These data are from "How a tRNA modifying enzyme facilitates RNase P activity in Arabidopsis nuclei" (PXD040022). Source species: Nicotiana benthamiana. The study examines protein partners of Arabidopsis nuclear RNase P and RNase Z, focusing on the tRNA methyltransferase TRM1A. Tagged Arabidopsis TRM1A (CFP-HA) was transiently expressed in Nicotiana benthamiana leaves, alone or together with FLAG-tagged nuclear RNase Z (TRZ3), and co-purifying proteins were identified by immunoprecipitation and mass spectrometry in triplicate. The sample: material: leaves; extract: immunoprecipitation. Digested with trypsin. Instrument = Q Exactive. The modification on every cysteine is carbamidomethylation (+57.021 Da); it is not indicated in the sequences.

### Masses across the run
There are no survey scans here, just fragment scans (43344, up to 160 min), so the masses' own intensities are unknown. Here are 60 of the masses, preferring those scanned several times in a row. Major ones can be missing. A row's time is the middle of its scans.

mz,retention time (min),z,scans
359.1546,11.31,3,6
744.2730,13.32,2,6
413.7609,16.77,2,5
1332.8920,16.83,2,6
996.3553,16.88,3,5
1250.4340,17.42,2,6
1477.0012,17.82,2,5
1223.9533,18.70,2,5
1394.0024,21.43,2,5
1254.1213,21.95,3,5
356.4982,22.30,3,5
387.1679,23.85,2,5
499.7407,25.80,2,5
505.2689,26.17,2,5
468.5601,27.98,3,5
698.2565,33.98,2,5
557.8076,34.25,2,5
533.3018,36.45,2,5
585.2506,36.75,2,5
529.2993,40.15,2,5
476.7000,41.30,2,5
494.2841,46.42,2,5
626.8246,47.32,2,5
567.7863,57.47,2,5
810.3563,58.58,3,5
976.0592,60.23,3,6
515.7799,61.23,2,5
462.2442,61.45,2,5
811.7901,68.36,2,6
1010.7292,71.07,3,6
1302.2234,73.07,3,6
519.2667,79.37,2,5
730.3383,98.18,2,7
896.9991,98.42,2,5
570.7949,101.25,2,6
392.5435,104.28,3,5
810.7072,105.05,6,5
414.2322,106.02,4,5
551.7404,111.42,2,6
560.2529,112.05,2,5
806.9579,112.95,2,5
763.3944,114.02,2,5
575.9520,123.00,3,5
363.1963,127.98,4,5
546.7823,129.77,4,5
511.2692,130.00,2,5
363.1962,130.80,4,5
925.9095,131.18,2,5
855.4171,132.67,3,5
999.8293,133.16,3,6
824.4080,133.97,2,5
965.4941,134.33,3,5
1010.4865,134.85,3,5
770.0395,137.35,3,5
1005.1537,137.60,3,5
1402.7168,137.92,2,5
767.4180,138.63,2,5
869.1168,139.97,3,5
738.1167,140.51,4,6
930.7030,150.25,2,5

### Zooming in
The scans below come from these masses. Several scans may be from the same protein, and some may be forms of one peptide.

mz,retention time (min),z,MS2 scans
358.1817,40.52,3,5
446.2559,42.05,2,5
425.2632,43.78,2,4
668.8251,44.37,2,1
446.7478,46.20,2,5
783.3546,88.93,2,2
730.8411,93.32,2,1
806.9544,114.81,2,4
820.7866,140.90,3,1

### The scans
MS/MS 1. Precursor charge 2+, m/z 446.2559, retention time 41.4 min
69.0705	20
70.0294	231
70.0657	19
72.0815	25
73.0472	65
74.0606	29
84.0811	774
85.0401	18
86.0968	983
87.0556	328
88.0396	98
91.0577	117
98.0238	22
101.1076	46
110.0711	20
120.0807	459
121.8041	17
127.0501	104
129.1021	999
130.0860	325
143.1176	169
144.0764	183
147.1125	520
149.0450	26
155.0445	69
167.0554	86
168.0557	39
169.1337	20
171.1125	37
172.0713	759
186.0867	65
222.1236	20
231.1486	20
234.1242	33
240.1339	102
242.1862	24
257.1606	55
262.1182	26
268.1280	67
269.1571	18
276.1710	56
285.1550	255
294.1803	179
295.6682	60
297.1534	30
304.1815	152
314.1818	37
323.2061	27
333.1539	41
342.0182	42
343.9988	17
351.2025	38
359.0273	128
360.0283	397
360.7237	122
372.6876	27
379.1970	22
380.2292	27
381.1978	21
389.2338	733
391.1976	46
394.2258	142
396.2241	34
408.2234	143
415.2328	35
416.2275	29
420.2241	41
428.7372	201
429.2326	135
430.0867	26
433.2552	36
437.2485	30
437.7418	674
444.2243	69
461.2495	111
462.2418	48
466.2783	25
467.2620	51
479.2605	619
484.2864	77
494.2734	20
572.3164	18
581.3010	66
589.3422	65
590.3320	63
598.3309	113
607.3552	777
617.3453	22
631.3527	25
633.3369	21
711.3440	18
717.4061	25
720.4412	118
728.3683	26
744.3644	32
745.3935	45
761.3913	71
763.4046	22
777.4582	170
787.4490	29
Interpretation: none found

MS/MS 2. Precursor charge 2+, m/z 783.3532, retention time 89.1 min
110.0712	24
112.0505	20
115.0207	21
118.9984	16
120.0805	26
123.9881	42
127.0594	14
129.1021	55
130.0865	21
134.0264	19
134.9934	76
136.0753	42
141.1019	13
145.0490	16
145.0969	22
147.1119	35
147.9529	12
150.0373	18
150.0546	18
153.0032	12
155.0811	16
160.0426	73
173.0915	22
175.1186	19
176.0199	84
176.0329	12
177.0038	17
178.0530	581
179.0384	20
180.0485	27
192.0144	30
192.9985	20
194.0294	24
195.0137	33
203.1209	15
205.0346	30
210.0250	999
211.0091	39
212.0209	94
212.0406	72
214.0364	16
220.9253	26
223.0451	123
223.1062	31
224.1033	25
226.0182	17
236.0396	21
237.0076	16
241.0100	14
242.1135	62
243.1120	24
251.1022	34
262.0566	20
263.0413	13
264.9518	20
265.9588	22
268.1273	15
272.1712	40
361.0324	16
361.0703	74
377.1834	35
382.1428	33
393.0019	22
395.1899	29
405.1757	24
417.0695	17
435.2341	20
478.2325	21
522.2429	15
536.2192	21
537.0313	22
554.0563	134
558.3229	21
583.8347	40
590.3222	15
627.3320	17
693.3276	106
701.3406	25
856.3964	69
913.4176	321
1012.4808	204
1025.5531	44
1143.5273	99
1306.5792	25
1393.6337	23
Interpretation: ATSYMVGYGSNYPR [0.99]
From: Endoglucanase (LOC104215840, A0A1U7VCG3, Nicotiana sylvestris)
Interpreted peaks: 136.0753 (imm(Y)), 145.0969 (a2), 155.0811 (b2-H2O), 173.0915 (b2), 175.1186 (y1), 242.1135 (b3-H2O), 272.1712 (y2), 377.1834 (int VGYG), 382.1428 (int SYM), 405.1757 (b4-H2O), 435.2341 (y3), 536.2192 (b5-H2O), 693.3276 (y6), 856.3964 (y7), 913.4176 (y8), 1012.4808 (y9), 1143.5273 (y10), 1306.5792 (y11), 1393.6337 (y12)

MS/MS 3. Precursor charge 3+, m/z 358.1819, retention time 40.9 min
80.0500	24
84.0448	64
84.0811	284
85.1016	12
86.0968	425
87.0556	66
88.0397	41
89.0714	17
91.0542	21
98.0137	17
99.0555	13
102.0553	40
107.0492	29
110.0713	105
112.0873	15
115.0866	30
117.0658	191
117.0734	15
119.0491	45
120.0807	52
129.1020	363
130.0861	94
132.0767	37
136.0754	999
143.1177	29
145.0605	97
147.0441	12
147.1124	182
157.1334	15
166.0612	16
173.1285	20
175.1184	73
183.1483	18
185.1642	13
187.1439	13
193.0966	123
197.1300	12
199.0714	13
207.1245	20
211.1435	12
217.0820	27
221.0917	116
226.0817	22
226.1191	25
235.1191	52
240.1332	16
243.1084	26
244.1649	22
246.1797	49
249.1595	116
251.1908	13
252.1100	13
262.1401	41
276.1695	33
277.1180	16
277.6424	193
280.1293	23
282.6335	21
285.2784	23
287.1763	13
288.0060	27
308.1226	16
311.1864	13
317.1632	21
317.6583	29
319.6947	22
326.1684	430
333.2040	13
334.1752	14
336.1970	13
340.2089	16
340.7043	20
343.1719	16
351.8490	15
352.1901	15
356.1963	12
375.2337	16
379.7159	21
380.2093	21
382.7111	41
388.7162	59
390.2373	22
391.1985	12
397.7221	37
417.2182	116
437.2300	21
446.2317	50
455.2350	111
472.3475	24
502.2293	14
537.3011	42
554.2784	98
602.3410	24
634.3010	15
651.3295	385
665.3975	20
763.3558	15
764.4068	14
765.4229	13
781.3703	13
Interpretation: SGYLPHNQR as its M+1 isotope [0.95]
From: Endoglucanase (LOC104215840, A0A1U7VCG3, Nicotiana sylvestris)
Interpreted peaks: 84.0448 (imm(Q-NH3)), 86.0968 (imm(L/I)), 87.0556 (imm(N)), 110.0713 (imm(H)), 112.0873 (imm(R-NH3)), 117.0658 (a2), 136.0754 (imm(Y)), 145.0605 (b2), 175.1184 (y1), 183.1483 (int LP-CO), 193.0966 (int GY-CO), 207.1245 (int PH-CO), 211.1435 (int LP), 221.0917 (int GY), 235.1191 (int PH), 243.1084 (int NQ), 252.1100 (int HN), 277.6424 (y4^2), 280.1293 (a3), 308.1226 (b3), 317.6583 (y5-NH3^2), 326.1684 (y5^2), 334.1752 (int GYL), 351.8490 (precursor-H2O^3), 382.7111 (y6^2), 417.2182 (y3), 554.2784 (y4), 634.3010 (y5-NH3), 651.3295 (y5), 764.4068 (y6)

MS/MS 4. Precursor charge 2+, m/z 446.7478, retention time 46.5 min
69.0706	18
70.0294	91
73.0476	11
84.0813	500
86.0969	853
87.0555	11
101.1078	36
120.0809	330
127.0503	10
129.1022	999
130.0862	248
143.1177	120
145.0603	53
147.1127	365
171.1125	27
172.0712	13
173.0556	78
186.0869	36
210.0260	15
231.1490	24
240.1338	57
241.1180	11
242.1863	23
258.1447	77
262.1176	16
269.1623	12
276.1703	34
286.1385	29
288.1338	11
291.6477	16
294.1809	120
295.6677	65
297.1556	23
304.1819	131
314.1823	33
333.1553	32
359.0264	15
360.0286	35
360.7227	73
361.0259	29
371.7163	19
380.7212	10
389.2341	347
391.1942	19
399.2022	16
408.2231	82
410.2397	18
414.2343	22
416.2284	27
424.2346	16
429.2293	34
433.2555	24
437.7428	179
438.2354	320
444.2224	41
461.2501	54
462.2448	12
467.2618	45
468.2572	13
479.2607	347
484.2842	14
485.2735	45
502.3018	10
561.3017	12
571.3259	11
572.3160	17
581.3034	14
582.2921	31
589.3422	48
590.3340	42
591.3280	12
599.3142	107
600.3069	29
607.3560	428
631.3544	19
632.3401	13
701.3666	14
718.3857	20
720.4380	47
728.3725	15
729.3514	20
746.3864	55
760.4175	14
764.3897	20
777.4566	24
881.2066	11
Interpretation: none found

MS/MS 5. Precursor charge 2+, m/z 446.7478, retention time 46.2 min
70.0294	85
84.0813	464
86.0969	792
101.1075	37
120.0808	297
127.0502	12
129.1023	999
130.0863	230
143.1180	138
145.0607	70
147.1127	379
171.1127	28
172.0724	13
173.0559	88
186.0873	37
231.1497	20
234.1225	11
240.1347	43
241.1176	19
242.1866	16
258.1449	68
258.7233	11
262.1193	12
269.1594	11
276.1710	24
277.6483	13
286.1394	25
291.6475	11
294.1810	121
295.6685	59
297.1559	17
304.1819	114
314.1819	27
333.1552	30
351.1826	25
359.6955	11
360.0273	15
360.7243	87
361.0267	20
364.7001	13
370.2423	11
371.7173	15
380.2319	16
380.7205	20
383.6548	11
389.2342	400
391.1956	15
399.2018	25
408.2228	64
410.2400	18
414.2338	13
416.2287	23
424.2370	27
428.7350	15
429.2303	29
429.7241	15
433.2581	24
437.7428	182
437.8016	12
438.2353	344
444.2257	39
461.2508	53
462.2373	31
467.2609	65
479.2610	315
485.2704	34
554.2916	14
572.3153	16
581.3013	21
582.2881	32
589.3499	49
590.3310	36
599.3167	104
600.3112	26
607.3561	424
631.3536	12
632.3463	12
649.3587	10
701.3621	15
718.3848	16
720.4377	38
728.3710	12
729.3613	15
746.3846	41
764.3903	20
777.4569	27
Interpretation: unassigned

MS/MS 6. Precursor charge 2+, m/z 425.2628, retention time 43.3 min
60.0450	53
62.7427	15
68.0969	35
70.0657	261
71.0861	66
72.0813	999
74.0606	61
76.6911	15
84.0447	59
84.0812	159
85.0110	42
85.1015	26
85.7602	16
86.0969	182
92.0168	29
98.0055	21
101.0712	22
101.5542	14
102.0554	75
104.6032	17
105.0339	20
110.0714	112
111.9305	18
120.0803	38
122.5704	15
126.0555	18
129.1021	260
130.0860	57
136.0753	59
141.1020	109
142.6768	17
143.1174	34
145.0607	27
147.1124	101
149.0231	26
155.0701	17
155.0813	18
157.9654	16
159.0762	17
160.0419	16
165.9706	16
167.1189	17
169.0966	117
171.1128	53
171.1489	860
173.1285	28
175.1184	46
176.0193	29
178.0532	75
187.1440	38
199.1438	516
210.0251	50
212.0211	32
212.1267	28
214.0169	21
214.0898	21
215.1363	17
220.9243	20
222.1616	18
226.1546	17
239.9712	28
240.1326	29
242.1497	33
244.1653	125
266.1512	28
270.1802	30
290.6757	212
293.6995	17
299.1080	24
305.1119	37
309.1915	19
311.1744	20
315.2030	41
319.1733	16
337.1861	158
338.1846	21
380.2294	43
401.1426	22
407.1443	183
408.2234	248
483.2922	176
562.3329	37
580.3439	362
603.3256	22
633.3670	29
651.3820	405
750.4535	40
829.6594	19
Interpretation: VVAPPAAPK [0.99]
From: 30S ribosomal protein S31, chloroplastic (LOC104229391, A0A1U7X1H6, Nicotiana sylvestris)
Interpreted peaks: 70.0657 (imm(P)), 72.0813 (imm(V)), 84.0812 (imm(K-NH3)), 129.1021 (y1-H2O), 130.0860 (y1-NH3), 141.1020 (int AP-CO), 143.1174 (int VA-CO), 147.1124 (y1), 169.0966 (int AP), 171.1128 (int VA), 171.1489 (a2), 199.1438 (b2), 226.1546 (y2-H2O), 240.1326 (int PAA), 242.1497 (y5^2), 244.1653 (y2), 266.1512 (int APP), 270.1802 (b3), 290.6757 (y6^2), 315.2030 (y3), 337.1861 (int APPA), 483.2922 (y5), 580.3439 (y6), 651.3820 (y7), 750.4535 (y8)

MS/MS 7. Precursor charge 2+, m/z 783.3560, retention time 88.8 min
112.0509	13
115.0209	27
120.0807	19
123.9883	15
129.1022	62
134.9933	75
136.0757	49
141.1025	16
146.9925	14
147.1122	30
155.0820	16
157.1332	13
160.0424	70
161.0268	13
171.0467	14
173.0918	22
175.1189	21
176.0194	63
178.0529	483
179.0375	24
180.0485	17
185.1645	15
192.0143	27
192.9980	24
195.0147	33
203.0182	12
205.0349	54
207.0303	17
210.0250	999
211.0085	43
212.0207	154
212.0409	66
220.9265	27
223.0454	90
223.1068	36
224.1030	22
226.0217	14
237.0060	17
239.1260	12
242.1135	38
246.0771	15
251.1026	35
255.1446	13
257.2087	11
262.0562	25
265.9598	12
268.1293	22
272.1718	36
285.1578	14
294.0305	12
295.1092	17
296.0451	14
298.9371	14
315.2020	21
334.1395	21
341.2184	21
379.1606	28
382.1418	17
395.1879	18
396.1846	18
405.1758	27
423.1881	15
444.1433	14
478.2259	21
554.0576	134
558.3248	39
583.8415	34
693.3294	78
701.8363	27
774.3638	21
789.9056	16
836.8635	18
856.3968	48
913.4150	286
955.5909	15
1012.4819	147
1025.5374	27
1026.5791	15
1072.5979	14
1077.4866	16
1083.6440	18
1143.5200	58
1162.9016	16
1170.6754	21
Same precursor as scan 2 and at about the same time. The peaks in common include scan 2's b2, y1, y2, y6, y7, y8, y9 and y10.
Interpretation: ATSYMVGYGSNYPR [0.99]
From: Endoglucanase (LOC104215840, A0A1U7VCG3, Nicotiana sylvestris)
Interpreted peaks: 136.0757 (imm(Y)), 155.0820 (b2-H2O), 173.0918 (b2), 175.1189 (y1), 242.1135 (b3-H2O), 255.1446 (y2-NH3), 272.1718 (y2), 382.1418 (int SYM), 405.1758 (b4-H2O), 423.1881 (b4), 693.3294 (y6), 856.3968 (y7), 913.4150 (y8), 1012.4819 (y9), 1143.5200 (y10)

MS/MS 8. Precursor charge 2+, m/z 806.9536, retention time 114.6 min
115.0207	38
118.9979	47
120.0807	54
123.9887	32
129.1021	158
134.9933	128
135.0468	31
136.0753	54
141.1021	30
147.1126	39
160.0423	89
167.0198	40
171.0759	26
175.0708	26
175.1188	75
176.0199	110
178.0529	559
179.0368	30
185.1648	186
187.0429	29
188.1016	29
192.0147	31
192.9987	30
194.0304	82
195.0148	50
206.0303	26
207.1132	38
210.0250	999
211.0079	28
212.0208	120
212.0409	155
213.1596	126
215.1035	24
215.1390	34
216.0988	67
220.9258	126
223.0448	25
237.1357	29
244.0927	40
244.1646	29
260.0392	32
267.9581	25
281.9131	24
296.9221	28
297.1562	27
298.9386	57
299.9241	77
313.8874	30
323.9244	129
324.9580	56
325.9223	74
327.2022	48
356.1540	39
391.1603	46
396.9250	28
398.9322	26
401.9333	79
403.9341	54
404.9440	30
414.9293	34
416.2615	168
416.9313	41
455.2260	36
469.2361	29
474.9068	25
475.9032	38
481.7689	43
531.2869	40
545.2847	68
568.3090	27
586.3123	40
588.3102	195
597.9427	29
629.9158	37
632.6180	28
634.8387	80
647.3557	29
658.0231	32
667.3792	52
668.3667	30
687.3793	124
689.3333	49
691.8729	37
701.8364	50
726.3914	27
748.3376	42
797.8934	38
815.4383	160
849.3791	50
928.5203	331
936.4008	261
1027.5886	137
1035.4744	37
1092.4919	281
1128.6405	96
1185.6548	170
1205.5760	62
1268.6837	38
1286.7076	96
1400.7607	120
Interpretation: IVNTGTVLQVGDGIAR [0.99]
From: ATP synthase subunit alpha, chloroplastic (atpA, Q3C1H4, Nicotiana sylvestris)
Interpreted peaks: 175.1188 (y1), 185.1648 (a2), 213.1596 (b2), 327.2022 (b3), 416.2615 (y4), 531.2869 (y5), 568.3090 (b6-H2O), 586.3123 (b6), 588.3102 (y6), 667.3792 (b7-H2O), 668.3667 (b7-NH3), 687.3793 (y7), 691.8729 (y14-H2O^2), 815.4383 (y8), 928.5203 (y9), 1027.5886 (y10), 1128.6405 (y11), 1185.6548 (y12), 1268.6837 (y13-H2O), 1286.7076 (y13), 1400.7607 (y14)

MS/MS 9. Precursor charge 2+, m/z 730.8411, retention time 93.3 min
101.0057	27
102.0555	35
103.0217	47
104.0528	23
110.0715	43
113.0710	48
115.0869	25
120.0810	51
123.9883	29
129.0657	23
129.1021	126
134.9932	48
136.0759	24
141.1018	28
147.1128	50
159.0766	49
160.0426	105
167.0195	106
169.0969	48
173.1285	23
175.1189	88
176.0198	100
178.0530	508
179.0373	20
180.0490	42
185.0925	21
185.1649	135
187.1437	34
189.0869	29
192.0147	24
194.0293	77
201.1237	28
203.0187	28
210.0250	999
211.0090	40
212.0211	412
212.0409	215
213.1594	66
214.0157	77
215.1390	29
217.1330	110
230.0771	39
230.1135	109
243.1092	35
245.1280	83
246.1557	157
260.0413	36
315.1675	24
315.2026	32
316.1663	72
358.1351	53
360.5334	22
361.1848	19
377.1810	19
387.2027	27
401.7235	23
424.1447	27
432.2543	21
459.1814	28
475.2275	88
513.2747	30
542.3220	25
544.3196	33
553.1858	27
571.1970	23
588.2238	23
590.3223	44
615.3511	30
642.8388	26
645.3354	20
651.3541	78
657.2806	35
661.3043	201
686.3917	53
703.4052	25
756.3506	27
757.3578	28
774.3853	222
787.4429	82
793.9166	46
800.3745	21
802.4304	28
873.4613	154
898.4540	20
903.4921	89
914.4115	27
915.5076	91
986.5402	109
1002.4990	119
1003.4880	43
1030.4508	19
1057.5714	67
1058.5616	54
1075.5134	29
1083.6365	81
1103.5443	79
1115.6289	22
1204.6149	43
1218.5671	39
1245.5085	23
Interpretation: AGNDTEVLWNDAR [0.99]
From: Eukaryotic translation initiation factor 3 subunit B (TIF3B1, P56821, Nicotiana tabacum)
Interpreted peaks: 102.0555 (imm(E)), 129.0657 (b2), 175.1189 (y1), 243.1092 (b3), 246.1557 (y2), 358.1351 (b4), 361.1848 (y3), 459.1814 (b5), 475.2275 (y4), 571.1970 (b6-NH3), 588.2238 (b6), 661.3043 (y5), 757.3578 (y6-NH3), 774.3853 (y6), 800.3745 (b8), 873.4613 (y7), 1002.4990 (y8), 1103.5443 (y9), 1218.5671 (y10)

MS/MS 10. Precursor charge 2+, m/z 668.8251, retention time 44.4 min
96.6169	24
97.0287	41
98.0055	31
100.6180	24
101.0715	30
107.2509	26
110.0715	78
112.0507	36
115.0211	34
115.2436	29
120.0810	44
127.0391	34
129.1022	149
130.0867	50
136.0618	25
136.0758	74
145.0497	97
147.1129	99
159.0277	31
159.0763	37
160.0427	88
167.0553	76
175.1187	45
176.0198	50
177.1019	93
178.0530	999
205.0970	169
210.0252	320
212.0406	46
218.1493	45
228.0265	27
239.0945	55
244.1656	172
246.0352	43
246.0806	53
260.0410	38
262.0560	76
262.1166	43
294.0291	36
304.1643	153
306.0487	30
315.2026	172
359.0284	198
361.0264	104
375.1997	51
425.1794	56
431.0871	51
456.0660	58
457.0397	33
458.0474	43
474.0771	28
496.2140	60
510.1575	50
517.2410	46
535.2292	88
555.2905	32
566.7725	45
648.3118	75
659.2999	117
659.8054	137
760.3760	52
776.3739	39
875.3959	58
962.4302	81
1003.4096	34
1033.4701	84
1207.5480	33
Interpretation: GFVASN[Deamidated]SKDDPAK [0.98]
From: Elongation factor 1-alpha (P43643, Nicotiana tabacum)
Interpreted peaks: 120.0810 (imm(F)), 129.1022 (y1-H2O), 130.0867 (y1-NH3), 147.1129 (y1), 177.1019 (a2), 205.0970 (b2), 218.1493 (y2), 304.1643 (b3), 315.2026 (y3), 375.1997 (b4), 517.2410 (y10^2), 566.7725 (y11^2), 659.8054 (precursor-H2O^2), 760.3760 (y7), 875.3959 (y8), 962.4302 (y9), 1033.4701 (y10)

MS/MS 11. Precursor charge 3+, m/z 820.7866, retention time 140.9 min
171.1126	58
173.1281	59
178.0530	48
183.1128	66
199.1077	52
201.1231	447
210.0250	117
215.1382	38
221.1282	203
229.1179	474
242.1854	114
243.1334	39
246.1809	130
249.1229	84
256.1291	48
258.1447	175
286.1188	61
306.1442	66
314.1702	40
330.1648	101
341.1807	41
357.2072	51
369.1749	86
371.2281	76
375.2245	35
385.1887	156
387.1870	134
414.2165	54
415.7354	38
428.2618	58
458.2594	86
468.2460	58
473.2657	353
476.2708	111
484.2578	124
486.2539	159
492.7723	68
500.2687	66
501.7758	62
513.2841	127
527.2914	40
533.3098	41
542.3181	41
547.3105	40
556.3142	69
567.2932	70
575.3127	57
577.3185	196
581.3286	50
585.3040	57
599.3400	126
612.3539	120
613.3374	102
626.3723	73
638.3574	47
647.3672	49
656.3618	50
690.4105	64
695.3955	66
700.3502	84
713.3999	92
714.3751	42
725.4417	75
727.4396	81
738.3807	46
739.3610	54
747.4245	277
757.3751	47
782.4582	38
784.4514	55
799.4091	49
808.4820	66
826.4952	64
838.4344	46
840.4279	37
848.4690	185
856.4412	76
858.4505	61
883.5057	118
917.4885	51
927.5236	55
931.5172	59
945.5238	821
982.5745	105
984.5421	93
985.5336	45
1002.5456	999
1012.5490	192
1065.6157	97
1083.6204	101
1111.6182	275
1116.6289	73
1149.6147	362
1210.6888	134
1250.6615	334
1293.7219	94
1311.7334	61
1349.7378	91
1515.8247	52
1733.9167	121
Interpretation: VETGVLKPGMVVTFGPTGLTTEVK [0.99]
From: Elongation factor 1-alpha (P43643, Nicotiana tabacum)
Interpreted peaks: 171.1126 (int GL), 199.1077 (int PT), 201.1231 (a2), 215.1382 (int LT), 221.1282 (int TF-CO), 229.1179 (b2), 242.1854 (int LK), 246.1809 (y2), 249.1229 (int TF), 256.1291 (int GPT), 258.1447 (int TGV), 306.1442 (int TFG), 330.1648 (b3), 369.1749 (b4-H2O), 371.2281 (int TGVL), 375.2245 (y3), 385.1887 (int PGMV), 387.1870 (b4), 414.2165 (int KPGM), 415.7354 (y8-H2O^2), 458.2594 (y4-H2O), 468.2460 (b5-H2O), 473.2657 (y9^2), 476.2708 (y4), 484.2578 (int PGMVV), 486.2539 (b5), 492.7723 (y10-H2O^2), 501.7758 (y10^2), 547.3105 (b11-H2O^2), 556.3142 (b11^2), 575.3127 (y11^2), 577.3185 (y5), 581.3286 (b6-H2O), 585.3040 (int PGMVVT), 599.3400 (b6), 647.3672 (b13-H2O^2), 727.4396 (b7), 747.4245 (y7), 848.4690 (y8), 858.4505 (y17-H2O^2), 945.5238 (y9), 984.5421 (y10-H2O), 1002.5456 (y10), 1012.5490 (b10), 1083.6204 (a11), 1111.6182 (b11), 1149.6147 (y11), 1210.6888 (b12), 1250.6615 (y12), 1293.7219 (b13-H2O), 1311.7334 (b13), 1349.7378 (y13), 1515.8247 (b15), 1733.9167 (y17)

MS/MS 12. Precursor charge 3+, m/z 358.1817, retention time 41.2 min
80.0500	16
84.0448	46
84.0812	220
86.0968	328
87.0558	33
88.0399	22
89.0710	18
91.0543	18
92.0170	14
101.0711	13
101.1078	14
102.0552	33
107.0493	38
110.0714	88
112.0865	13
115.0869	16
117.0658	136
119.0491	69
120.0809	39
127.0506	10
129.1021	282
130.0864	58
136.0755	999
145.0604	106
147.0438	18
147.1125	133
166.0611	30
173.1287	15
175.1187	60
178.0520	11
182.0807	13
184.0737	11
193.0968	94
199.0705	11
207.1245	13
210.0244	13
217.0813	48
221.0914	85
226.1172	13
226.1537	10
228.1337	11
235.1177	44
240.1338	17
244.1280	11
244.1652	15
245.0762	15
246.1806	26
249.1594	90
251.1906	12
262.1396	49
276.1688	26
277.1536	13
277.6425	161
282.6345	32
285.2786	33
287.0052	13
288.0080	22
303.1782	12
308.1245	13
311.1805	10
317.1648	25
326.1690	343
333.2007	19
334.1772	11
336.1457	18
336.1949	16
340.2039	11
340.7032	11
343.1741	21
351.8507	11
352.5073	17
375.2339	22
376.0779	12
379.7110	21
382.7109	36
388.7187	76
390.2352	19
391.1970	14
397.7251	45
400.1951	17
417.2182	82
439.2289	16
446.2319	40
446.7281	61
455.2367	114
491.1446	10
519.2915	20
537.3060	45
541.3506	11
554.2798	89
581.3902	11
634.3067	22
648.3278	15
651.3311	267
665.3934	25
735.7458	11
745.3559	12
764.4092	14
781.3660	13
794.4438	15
Interpretation: SGYLPHNQR as its M+1 isotope [0.90]
From: Endoglucanase (LOC104215840, A0A1U7VCG3, Nicotiana sylvestris)
Interpreted peaks: 84.0448 (imm(Q-NH3)), 86.0968 (imm(L/I)), 87.0558 (imm(N)), 101.0711 (imm(Q)), 110.0714 (imm(H)), 112.0865 (imm(R-NH3)), 117.0658 (a2), 127.0506 (b2-H2O), 136.0755 (imm(Y)), 145.0604 (b2), 175.1187 (y1), 193.0968 (int GY-CO), 207.1245 (int PH-CO), 221.0914 (int GY), 235.1177 (int PH), 249.1594 (int YL-CO), 277.1536 (int YL), 277.6425 (y4^2), 303.1782 (y2), 308.1245 (b3), 326.1690 (y5^2), 334.1772 (int GYL), 382.7109 (y6^2), 400.1951 (y3-NH3), 417.2182 (y3), 554.2798 (y4), 634.3067 (y5-NH3), 651.3311 (y5), 764.4092 (y6)

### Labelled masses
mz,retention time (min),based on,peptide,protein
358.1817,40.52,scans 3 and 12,SGYLPHNQR as its M+1 isotope,Endoglucanase (A0A1U7VCG3)
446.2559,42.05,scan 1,no label,-
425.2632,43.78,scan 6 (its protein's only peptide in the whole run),VVAPPAAPK,"30S ribosomal protein S31, chloroplastic (A0A1U7X1H6) (rests on one peptide)"
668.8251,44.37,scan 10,GFVASN[Deamidated]SKDDPAK,Elongation factor 1-alpha (P43643)
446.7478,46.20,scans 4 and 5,no label,-
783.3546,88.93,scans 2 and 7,ATSYMVGYGSNYPR,Endoglucanase (A0A1U7VCG3)
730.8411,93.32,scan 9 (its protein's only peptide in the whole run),AGNDTEVLWNDAR,TIF3B1 (rests on one peptide)
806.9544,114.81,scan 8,IVNTGTVLQVGDGIAR,atpA
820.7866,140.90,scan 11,VETGVLKPGMVVTFGPTGLTTEVK,Elongation factor 1-alpha (P43643)

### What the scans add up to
- Scans 2, 3, 7 and 12: 2 peptides of Endoglucanase (LOC104215840, A0A1U7VCG3, Nicotiana sylvestris). These scans cover residues 40-48 and 393-406 of its 624 residues.
- Scans 10 and 11: 2 peptides of Elongation factor 1-alpha (P43643, Nicotiana tabacum). These scans cover residues 255-278 and 311-323 of its 447 residues.